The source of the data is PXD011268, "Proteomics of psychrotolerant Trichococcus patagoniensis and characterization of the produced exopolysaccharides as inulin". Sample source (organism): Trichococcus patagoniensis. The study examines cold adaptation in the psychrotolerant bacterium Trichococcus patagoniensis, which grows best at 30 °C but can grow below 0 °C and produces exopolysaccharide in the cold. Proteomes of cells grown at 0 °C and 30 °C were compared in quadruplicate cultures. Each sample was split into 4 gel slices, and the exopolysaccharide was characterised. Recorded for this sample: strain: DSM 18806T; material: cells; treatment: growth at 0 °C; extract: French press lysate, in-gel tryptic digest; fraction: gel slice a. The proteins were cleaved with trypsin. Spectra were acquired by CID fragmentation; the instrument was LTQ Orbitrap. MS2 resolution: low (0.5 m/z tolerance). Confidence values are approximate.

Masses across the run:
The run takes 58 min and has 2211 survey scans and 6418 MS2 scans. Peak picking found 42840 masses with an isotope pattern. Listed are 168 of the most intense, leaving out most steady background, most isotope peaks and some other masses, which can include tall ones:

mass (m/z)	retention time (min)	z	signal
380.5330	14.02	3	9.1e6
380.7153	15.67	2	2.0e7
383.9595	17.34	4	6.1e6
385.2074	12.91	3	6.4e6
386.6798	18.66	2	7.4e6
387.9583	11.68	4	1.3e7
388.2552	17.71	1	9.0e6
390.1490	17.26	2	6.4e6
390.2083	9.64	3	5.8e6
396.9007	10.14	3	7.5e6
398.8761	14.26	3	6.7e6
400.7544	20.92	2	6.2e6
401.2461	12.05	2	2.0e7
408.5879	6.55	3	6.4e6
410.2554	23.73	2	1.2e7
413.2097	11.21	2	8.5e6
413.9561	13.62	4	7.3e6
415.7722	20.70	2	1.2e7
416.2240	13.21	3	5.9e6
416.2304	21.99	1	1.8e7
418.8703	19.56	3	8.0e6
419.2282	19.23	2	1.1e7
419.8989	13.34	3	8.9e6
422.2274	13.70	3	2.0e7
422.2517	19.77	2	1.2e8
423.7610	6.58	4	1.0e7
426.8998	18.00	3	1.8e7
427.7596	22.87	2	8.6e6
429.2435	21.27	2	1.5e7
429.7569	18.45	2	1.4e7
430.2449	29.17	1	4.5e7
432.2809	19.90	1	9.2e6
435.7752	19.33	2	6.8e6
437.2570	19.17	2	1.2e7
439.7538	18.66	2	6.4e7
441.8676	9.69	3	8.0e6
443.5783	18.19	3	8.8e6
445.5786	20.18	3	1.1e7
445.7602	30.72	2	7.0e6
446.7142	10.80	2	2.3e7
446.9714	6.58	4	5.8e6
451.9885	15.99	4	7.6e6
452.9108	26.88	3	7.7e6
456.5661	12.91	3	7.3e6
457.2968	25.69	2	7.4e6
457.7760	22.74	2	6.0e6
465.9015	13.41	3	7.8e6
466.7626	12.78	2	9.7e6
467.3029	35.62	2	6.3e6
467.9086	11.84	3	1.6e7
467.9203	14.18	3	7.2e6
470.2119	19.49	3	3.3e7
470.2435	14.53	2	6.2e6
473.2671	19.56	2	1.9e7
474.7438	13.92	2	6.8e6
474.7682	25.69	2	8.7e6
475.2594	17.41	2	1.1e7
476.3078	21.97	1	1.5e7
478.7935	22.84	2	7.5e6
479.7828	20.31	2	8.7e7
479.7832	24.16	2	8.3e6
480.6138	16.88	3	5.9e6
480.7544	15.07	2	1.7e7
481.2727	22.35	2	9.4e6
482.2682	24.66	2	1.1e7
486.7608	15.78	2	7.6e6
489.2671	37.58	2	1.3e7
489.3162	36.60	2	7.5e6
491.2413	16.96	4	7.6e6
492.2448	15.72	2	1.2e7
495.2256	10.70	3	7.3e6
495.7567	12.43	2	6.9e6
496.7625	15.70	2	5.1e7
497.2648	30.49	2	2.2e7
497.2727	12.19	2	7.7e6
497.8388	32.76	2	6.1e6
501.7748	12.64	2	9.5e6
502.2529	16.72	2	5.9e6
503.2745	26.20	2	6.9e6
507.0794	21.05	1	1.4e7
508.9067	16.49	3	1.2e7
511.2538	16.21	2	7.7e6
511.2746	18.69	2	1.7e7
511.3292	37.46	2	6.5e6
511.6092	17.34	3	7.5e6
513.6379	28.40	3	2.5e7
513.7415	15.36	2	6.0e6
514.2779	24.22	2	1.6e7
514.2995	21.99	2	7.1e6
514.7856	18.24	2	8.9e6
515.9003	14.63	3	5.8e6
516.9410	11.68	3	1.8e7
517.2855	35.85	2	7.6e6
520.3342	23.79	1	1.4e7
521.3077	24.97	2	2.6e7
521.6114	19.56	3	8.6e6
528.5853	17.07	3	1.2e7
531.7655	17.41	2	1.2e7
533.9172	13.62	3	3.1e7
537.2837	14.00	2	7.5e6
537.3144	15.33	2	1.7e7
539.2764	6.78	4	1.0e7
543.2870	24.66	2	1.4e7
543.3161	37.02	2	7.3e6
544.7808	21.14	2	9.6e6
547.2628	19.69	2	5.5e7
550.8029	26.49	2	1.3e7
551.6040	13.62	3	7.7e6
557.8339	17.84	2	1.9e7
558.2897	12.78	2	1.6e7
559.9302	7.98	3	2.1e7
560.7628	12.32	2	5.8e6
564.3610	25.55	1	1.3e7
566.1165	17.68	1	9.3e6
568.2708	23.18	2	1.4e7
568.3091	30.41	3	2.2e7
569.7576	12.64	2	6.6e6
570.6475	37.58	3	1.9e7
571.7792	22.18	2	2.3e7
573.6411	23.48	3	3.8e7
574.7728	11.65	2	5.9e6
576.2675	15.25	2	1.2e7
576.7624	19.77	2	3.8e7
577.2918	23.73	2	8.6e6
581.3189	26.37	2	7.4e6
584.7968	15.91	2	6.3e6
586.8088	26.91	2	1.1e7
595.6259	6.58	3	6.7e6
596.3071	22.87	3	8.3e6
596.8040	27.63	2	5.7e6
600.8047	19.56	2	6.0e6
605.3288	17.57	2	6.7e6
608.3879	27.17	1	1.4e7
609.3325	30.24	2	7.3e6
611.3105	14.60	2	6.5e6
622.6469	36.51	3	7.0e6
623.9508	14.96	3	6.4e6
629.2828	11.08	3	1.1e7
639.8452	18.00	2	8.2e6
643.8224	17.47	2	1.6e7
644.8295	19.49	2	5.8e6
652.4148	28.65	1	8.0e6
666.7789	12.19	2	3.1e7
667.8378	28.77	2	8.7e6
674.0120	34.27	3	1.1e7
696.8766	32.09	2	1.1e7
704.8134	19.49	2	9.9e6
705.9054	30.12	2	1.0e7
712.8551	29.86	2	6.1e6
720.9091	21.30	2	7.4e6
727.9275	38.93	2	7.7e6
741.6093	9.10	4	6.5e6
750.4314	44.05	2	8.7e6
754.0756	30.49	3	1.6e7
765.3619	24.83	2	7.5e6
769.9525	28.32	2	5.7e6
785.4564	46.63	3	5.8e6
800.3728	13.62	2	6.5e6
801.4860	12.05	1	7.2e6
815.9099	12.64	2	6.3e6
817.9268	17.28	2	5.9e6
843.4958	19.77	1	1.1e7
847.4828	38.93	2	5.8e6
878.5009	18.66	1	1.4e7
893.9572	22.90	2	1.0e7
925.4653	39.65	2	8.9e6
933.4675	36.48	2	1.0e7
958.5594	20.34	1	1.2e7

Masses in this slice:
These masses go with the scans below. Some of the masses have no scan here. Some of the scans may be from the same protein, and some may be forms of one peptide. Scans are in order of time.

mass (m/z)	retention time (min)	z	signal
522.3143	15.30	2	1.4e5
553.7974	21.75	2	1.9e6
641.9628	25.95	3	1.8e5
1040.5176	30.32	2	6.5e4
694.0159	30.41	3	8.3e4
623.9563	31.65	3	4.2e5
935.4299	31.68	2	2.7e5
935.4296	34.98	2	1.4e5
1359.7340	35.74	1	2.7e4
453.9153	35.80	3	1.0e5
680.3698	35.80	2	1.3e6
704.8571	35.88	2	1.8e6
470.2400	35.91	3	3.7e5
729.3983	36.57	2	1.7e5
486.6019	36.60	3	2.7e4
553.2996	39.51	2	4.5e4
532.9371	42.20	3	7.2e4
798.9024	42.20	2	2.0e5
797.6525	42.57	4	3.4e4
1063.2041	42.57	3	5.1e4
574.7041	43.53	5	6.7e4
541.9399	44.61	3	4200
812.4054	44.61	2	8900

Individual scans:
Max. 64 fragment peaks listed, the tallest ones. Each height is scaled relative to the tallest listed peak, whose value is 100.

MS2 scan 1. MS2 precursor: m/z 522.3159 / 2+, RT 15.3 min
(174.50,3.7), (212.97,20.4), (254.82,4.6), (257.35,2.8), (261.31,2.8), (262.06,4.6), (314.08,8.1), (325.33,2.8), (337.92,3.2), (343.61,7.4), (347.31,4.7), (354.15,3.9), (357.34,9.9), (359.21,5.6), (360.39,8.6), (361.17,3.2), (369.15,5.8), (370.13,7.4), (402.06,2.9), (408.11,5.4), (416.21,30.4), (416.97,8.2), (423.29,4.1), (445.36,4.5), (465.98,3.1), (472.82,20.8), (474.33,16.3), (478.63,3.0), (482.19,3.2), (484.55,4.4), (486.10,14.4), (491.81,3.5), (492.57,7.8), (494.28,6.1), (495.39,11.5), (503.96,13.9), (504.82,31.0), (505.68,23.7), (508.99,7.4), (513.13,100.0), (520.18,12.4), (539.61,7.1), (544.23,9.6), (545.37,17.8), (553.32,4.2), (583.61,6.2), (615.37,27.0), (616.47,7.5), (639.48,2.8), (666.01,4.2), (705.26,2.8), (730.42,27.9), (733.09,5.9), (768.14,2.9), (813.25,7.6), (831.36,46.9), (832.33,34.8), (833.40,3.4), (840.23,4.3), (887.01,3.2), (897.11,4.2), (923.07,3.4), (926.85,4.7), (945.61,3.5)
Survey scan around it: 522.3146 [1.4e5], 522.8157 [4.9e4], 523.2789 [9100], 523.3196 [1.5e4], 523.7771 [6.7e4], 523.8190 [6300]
First choice: VLTDAAIRGK
Certainty: very high
Identified fragments: 360.39 y3, 544.23 y5, 615.37 y6, 730.42 y7, 831.36 y8, 416.21 y8++, 472.82 y9++, 212.97 b2, 314.08 b3, 482.19 b5-H2O, 553.32 b6-H2O, 513.13 precursor-H2O++, 616.47 y6 M+1

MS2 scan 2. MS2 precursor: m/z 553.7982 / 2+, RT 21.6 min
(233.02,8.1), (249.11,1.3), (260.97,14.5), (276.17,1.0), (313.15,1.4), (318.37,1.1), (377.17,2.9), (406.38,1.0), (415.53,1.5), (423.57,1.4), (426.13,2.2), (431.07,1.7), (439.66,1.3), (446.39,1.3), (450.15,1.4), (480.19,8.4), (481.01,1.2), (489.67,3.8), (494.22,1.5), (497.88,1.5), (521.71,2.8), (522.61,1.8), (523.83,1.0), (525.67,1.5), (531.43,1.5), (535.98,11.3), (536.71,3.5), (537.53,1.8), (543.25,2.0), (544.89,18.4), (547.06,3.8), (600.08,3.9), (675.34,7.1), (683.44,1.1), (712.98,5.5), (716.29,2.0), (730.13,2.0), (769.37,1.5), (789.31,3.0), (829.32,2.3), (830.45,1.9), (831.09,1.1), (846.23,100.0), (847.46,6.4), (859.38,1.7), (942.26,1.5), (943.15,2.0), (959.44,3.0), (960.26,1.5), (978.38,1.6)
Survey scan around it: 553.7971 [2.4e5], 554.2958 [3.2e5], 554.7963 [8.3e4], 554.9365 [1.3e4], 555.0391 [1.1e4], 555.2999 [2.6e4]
First choice: FLGNQGLTEK
Certainty: very high
Identified fragments: 377.17 y3, 547.06 y5, 675.34 y6, 789.31 y7, 846.23 y8, 959.44 y9, 480.19 y9++, 260.97 b2, 829.32 y8-NH3, 600.08 b6-NH3, 233.02 a2, 544.89 precursor-H2O++

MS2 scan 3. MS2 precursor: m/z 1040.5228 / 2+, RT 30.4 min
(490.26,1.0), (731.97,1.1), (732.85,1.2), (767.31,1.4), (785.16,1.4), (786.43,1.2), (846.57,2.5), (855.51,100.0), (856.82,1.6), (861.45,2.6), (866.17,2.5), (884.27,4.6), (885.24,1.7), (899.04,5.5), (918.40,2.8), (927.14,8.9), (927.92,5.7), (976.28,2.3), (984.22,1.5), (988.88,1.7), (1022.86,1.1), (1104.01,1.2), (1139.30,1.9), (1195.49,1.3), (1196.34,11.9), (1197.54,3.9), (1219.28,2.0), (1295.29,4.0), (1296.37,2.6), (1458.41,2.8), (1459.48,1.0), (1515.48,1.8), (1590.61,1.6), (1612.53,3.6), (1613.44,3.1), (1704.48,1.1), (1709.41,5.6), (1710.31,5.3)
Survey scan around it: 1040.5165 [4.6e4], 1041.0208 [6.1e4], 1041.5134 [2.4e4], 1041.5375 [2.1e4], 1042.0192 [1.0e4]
First choice: LIGSPPGYVGYDEGGQLTEK
Certainty: very high
Identified fragments: 976.28 y9, 1196.34 y11, 1295.29 y12, 1458.41 y13, 1612.53 y15, 855.51 y16++, 899.04 y17++, 927.14 y18++, 884.27 b9, 1219.28 b12, 1590.61 b16, 918.40 y18-H2O++, 866.17 b9-H2O, 885.24 b9 M+1, 1197.54 y11 M+1, 1296.37 y12 M+1, 1459.48 y13 M+1, 1613.44 y15 M+1

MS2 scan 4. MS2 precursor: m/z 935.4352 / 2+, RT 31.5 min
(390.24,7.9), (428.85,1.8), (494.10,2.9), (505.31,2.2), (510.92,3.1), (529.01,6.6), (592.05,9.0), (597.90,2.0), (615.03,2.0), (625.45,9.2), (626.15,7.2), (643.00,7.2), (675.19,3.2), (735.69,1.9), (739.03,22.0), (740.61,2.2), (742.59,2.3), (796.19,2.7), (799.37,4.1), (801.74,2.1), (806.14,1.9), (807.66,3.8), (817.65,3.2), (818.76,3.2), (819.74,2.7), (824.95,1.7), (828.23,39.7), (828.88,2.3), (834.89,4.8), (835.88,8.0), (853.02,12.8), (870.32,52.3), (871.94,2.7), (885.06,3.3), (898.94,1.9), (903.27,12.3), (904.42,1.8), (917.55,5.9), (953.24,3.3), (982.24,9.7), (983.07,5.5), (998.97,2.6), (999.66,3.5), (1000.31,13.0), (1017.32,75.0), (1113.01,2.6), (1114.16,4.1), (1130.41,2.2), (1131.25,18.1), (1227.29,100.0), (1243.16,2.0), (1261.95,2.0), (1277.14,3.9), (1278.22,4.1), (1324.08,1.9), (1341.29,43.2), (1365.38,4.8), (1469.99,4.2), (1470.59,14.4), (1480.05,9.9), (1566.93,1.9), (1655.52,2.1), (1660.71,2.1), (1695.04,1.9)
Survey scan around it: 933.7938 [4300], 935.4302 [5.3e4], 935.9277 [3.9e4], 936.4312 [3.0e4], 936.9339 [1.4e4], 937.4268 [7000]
First choice: TLGQENPIFMM(ox)SDSGAR
Certainty: very high
Identified fragments: 592.05 y6, 739.03 y7, 870.32 y8, 1017.32 y9, 1130.41 y10, 1227.29 y11, 1341.29 y12, 1470.59 y13, 1655.52 y15, 828.23 y15++, 529.01 b5, 643.00 b6, 1000.31 b9, 1131.25 b10, 1278.22 b11, 1365.38 b12, 510.92 b5-H2O, 626.15 b6-NH3, 982.24 b9-H2O, 1114.16 b10-NH3, 615.03 a6, 853.02 b8 or y8-NH3, 983.07 b9-H2O M+1

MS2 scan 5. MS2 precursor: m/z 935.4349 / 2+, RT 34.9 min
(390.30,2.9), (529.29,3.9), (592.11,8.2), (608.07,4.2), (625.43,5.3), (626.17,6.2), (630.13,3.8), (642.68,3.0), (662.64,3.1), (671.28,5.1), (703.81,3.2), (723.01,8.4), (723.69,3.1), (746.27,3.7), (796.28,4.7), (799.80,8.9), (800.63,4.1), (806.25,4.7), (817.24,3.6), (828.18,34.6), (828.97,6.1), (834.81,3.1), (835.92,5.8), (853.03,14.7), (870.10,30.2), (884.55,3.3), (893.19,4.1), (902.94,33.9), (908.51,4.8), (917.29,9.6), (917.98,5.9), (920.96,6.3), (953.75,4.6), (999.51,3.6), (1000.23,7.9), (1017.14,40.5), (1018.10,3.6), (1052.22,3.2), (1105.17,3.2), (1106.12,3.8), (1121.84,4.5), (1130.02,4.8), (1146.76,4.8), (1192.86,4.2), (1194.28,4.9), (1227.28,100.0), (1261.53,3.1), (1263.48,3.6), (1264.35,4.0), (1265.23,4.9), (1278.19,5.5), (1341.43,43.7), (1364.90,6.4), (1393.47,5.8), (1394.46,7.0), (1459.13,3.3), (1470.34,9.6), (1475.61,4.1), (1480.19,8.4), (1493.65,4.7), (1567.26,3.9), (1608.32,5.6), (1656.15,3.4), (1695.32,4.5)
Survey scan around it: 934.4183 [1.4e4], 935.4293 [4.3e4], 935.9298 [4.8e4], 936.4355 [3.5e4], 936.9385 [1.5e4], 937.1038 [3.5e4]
The same precursor as scan 4, but 3 min later. A modification may sit on another residue here, which would move the fragments between the two sites. The peaks in common include scan 4's b11, y6, y8, y9, y11, y12, y13 and y15++.
First choice: TLGQENPIFM(ox)MSDSGAR
Certainty: moderate
Other possibilities: TLGQENPIFMM(ox)SDSGAR [very low]
Identified fragments (first sequence): 592.11 y6, 723.01 y7, 870.10 y8, 1017.14 y9, 1227.28 y11, 1341.43 y12, 1470.34 y13, 799.80 y14++, 828.18 y15++, 1000.23 b9, 1278.19 b11, 1480.19 b13, 853.03 y8-NH3, 626.17 b6-NH3, 1018.10 y9 M+1

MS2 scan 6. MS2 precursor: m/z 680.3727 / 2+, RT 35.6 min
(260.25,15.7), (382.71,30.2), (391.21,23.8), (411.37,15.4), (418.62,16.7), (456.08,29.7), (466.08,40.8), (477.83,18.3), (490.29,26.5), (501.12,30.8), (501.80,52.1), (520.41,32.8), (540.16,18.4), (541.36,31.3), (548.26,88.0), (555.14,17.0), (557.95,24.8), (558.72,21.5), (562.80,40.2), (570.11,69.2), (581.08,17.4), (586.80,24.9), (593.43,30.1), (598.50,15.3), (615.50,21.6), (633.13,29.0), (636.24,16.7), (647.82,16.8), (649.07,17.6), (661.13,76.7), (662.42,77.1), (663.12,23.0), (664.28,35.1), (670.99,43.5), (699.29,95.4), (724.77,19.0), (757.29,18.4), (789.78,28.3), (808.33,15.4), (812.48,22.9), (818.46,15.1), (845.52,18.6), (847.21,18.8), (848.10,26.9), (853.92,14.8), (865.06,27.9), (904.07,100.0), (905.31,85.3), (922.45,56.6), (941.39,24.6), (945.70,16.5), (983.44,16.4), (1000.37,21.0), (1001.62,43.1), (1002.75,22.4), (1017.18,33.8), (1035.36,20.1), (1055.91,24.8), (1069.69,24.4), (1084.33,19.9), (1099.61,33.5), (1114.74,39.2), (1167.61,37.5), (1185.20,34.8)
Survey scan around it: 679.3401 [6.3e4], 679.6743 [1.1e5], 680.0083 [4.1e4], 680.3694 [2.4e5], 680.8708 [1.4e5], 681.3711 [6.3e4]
First choice: FISAEIENPLAR
Certainty: very high
Identified fragments: 456.08 y4, 570.11 y5, 699.29 y6, 812.48 y7, 941.39 y8, 1099.61 y10, 548.26 b5, 661.13 b6, 983.44 b9-H2O, 391.21 a4, 670.99 precursor-H2O++

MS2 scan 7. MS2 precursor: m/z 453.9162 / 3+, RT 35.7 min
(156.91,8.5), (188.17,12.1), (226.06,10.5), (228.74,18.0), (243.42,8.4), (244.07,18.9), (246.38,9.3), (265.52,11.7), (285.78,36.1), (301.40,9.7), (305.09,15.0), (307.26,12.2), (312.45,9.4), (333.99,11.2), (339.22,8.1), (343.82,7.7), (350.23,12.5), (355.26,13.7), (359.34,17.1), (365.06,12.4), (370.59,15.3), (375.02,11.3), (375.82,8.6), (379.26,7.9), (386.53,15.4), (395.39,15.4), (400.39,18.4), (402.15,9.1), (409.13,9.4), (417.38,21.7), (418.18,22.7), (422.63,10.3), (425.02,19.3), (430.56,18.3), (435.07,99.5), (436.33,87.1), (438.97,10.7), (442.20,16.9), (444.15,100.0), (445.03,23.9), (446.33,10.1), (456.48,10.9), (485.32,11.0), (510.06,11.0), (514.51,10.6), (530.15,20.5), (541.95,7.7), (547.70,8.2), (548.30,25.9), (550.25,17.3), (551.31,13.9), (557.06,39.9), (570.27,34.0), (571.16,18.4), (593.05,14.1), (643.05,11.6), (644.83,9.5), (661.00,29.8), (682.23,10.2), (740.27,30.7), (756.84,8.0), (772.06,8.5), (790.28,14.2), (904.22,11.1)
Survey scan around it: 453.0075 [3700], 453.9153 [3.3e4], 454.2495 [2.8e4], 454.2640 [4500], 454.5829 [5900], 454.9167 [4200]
First choice: FISAEIENPLAR
Certainty: very high
Identified fragments: 359.34 y3, 570.27 y5, 285.78 y5++, 350.23 y6++, 550.25 y10++, 548.30 b5, 790.28 b7, 530.15 b5-H2O

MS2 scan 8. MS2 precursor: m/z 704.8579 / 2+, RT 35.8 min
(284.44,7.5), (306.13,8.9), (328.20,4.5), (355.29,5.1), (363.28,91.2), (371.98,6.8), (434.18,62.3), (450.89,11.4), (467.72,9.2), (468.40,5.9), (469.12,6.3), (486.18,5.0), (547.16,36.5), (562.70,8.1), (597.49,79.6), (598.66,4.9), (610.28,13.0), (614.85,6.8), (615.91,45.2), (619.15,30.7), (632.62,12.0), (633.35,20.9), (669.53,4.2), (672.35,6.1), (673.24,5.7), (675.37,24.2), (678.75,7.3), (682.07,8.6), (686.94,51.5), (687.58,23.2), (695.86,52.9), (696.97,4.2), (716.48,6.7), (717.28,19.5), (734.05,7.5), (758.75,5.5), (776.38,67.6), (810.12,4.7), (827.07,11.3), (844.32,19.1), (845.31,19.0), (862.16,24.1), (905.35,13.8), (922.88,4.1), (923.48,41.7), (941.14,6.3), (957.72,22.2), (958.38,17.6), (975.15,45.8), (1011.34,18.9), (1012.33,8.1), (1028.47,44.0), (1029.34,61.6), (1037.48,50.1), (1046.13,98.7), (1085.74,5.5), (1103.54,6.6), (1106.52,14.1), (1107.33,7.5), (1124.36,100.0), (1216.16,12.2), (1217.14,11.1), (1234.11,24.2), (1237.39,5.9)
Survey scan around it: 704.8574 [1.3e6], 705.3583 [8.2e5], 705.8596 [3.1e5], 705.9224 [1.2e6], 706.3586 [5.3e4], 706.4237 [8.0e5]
First choice: GNISNFTQLAGMR
Certainty: very high
Identified fragments: 306.13 y2, 363.28 y3, 434.18 y4, 547.16 y5, 675.37 y6, 776.38 y7, 923.48 y8, 1037.48 y9, 1124.36 y10, 562.70 y10++, 619.15 y11++, 371.98 b4, 486.18 b5, 633.35 b6, 862.16 b8, 1103.54 b11, 905.35 y8-H2O, 1106.52 y10-H2O, 610.28 y11-H2O++, 355.29 b4-NH3, 469.12 b5-NH3, 716.48 b7-H2O, 717.28 b7-NH3, 844.32 b8-H2O, 958.38 b9-NH3, 1028.47 b10-H2O, 695.86 precursor-H2O++, 1107.33 y10-H2O M+1

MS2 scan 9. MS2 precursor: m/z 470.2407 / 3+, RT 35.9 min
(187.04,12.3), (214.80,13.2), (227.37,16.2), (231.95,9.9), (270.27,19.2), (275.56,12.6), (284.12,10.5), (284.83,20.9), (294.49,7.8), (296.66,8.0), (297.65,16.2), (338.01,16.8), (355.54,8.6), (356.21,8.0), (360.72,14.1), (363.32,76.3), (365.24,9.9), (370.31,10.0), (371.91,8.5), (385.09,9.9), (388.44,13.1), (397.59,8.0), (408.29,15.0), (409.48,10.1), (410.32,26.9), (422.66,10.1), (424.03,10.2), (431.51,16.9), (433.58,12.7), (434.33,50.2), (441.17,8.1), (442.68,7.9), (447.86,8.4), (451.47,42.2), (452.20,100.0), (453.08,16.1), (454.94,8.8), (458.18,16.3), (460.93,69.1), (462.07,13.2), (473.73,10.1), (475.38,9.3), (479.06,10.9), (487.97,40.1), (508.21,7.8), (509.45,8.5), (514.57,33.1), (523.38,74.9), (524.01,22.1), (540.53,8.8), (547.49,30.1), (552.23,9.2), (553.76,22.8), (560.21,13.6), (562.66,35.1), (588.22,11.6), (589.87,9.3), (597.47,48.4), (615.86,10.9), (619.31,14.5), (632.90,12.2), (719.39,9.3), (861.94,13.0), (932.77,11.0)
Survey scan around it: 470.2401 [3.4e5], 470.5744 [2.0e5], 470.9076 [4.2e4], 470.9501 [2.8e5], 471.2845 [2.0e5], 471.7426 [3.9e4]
The same neutral mass as scan 8, at another charge and at about the same time. Recurring here: scan 8's y3, y4, y5, y10++ and y11++.
First choice: GNISNFTQLAGMR
Certainty: very high
Identified fragments: 363.32 y3, 434.33 y4, 547.49 y5, 562.66 y10++, 619.31 y11++, 524.01 b10++

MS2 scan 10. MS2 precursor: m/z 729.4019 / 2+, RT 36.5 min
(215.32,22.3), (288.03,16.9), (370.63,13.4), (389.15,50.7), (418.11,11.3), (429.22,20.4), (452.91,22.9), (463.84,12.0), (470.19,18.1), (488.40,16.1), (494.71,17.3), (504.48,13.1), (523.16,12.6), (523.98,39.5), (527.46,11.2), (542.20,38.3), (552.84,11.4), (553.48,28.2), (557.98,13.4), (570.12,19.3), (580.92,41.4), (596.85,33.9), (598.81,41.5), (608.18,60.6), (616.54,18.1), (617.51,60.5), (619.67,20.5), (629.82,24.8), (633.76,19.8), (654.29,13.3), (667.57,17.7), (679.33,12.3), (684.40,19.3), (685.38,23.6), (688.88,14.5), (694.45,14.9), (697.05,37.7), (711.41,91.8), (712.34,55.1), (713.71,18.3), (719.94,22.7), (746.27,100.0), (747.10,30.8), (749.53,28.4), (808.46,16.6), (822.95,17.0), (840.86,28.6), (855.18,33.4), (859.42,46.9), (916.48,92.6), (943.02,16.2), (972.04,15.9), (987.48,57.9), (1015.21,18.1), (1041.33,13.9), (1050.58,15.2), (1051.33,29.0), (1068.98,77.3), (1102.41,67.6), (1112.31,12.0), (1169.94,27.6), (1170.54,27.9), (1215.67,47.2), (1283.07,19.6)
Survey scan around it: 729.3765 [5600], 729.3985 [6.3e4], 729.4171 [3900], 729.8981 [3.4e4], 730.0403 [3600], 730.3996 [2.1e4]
First choice: EIIDAGIEEVTIR
Certainty: very high
Identified fragments: 288.03 y2, 389.15 y3, 488.40 y4, 746.27 y6, 859.42 y7, 916.48 y8, 987.48 y9, 1102.41 y10, 1215.67 y11, 608.18 y11++, 542.20 b5, 1170.54 b11, 747.10 y6 M+1

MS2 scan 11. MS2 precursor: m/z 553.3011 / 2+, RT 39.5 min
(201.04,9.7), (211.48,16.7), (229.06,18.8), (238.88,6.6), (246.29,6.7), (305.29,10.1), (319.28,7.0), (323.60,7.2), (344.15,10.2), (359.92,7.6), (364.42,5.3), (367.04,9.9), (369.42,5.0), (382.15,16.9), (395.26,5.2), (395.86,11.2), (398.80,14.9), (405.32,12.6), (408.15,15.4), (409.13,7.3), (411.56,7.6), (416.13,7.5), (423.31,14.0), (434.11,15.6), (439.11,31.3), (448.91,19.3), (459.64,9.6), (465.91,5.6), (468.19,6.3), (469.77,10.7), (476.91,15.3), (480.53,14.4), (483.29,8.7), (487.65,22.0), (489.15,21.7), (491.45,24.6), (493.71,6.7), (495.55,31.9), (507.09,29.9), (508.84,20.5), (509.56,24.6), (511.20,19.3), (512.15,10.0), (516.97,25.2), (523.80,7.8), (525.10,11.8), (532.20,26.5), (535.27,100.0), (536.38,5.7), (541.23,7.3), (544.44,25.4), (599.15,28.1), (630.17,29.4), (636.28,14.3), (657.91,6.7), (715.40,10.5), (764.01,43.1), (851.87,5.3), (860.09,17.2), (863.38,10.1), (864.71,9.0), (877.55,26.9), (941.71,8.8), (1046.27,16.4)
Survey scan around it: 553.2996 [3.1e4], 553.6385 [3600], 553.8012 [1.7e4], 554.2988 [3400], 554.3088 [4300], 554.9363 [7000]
First choice: DILQEFNVK
Certainty: very high
Identified fragments: 359.92 y3, 507.09 y4, 636.28 y5, 764.01 y6, 877.55 y7, 439.11 y7++, 495.55 y8++, 229.06 b2, 599.15 b5, 860.09 b7, 201.04 a2, 544.44 precursor-H2O++

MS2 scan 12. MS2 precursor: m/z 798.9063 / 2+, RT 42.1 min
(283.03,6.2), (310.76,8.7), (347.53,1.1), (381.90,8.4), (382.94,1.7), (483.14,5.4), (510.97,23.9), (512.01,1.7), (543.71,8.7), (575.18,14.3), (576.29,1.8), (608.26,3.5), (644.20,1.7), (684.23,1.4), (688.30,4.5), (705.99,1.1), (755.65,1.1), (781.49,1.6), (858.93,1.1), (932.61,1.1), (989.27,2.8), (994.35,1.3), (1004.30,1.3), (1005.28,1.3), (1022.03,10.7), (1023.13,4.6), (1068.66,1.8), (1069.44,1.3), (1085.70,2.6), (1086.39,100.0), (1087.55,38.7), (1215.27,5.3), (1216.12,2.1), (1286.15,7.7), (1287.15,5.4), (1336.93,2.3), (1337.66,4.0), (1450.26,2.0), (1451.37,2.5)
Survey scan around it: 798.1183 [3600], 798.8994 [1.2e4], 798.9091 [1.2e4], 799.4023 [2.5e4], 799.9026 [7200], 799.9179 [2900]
First choice: YFAEPGEDIPAFIK
Certainty: very high
Identified fragments: 575.18 y5, 688.30 y6, 989.27 y9, 1086.39 y10, 543.71 y10++, 1215.27 y11, 310.76 b2, 381.90 b3, 510.97 b4, 1022.03 b9, 283.03 a2, 483.14 a4, 382.94 b3 M+1, 512.01 b4 M+1, 576.29 y5 M+1, 1023.13 b9 M+1, 1087.55 y10 M+1, 1216.12 y11 M+1

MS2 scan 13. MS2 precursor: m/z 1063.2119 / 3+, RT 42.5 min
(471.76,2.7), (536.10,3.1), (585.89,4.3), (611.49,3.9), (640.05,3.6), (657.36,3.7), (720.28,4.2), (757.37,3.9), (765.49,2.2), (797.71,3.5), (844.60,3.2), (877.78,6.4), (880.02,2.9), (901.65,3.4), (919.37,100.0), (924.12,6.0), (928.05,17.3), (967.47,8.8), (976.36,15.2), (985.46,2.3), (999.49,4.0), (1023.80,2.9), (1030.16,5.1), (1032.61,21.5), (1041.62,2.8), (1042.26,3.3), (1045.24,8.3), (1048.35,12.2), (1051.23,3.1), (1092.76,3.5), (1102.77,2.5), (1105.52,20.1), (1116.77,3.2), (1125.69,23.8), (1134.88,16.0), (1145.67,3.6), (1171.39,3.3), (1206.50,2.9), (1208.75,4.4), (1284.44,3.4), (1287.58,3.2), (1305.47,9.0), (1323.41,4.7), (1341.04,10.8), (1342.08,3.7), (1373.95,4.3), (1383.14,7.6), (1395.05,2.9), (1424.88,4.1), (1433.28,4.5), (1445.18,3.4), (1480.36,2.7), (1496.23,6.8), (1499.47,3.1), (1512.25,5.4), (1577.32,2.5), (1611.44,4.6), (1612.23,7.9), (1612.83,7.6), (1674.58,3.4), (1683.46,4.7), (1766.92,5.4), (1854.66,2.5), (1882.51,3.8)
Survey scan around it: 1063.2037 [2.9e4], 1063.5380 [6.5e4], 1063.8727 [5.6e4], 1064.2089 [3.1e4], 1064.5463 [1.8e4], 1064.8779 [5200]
First choice: NLATGSNVEVGEAVGTIAAQSIGEPGTQLTM(ox)R
Certainty: very high
Identified fragments: 536.10 y4, 919.37 y8, 1048.35 y9, 1105.52 y10, 1305.47 y12, 924.12 y18++, 1445.18 y29++, 757.37 b8, 1171.39 b12, 1499.47 b16, 1612.83 b17, 877.78 b19++, 1134.88 b24++, 1383.14 b29++, 1287.58 y12-H2O, 967.47 b10-H2O, 976.36 b21-H2O++

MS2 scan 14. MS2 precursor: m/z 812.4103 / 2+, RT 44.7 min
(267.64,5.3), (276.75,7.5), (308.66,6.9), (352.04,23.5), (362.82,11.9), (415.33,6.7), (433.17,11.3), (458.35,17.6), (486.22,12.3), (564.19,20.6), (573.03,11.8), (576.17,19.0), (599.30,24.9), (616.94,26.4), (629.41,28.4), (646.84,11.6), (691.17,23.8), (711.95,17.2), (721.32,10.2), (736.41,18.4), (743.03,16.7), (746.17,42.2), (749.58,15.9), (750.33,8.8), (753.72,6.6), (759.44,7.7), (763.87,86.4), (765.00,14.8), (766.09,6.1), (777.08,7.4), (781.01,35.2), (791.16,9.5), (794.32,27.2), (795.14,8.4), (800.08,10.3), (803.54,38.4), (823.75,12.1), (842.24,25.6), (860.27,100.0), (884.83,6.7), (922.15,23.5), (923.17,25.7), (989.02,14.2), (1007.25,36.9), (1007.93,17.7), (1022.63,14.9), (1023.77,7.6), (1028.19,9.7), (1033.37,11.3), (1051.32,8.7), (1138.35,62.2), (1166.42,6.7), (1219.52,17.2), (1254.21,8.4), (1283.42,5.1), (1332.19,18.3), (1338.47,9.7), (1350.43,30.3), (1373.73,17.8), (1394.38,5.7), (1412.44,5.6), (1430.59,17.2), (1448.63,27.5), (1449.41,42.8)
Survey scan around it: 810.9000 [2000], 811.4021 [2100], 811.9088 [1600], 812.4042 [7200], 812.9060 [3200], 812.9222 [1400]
First choice: TLAEAMFGTEDALVR
Certainty: very high
Identified fragments: 573.03 y5, 860.27 y8, 1007.25 y9, 1138.35 y10, 1338.47 y12, 486.22 b5, 616.94 b6, 763.87 b7, 922.15 b9, 1051.32 b10, 1166.42 b11, 1350.43 b13, 1449.41 b14, 842.24 y8-H2O, 746.17 b7-H2O, 1033.37 b10-H2O, 803.54 precursor-H2O++, 765.00 b7 M+1

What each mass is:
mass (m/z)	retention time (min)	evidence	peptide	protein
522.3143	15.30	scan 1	VLTDAAIRGK	rpoC
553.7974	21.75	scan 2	FLGNQGLTEK	clpB
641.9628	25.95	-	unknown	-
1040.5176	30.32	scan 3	LIGSPPGYVGYDEGGQLTEK	ATP-dependent Clp protease ATP-binding subunit ClpC (A0A2T5IC84)
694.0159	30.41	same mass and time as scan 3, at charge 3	LIGSPPGYVGYDEGGQLTEK	ATP-dependent Clp protease ATP-binding subunit ClpC (A0A2T5IC84)
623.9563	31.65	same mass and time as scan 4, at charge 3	TLGQENPIFMM(ox)SDSGAR	rpoC
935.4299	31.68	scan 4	TLGQENPIFMM(ox)SDSGAR	rpoC
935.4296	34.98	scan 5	TLGQENPIFM(ox)MSDSGAR (site uncertain)	rpoC
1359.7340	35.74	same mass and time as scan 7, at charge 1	FISAEIENPLAR	clpB
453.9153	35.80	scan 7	FISAEIENPLAR	clpB
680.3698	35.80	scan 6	FISAEIENPLAR	clpB
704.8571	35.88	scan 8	GNISNFTQLAGMR	rpoC
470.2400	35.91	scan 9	GNISNFTQLAGMR	rpoC
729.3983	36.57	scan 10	EIIDAGIEEVTIR	rpoC
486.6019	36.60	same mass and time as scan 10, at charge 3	EIIDAGIEEVTIR	rpoC
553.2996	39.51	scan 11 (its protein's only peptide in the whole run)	DILQEFNVK	23S rRNA m(5)U-1939 methyltransferase (A0A2T5IMB5) (rests on one peptide)
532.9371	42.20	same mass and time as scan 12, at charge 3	YFAEPGEDIPAFIK	rpoC
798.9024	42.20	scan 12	YFAEPGEDIPAFIK	rpoC
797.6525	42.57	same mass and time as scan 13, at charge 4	NLATGSNVEVGEAVGTIAAQSIGEPGTQLTM(ox)R	rpoC
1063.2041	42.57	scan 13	NLATGSNVEVGEAVGTIAAQSIGEPGTQLTM(ox)R	rpoC
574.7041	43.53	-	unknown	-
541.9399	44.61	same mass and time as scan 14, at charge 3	TLAEAMFGTEDALVR	ATP-dependent Clp protease ATP-binding subunit ClpC (A0A2T5IC84)
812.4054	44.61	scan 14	TLAEAMFGTEDALVR	ATP-dependent Clp protease ATP-binding subunit ClpC (A0A2T5IC84)

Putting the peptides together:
- Scans 1, 4, 5, 8, 9, 10, 12 and 13: 6 peptides of DNA-directed RNA polymerase subunit beta' (rpoC, A0A2T5IJC0). These scans cover residues 594-607, 719-748, 875-887, 906-937 and 1146-1155 of its 1214 residues.
- Scans 2, 6 and 7: 2 peptides of Chaperone protein ClpB (clpB, A0A2T5IAE4). These scans cover residues 127-136 and 828-839 of its 873 residues.
- Scans 3 and 14: 2 peptides of ATP-dependent Clp protease ATP-binding subunit ClpC (C8U37_12244, A0A2T5IC84). These scans cover residues 564-578 and 593-612 of its 828 residues.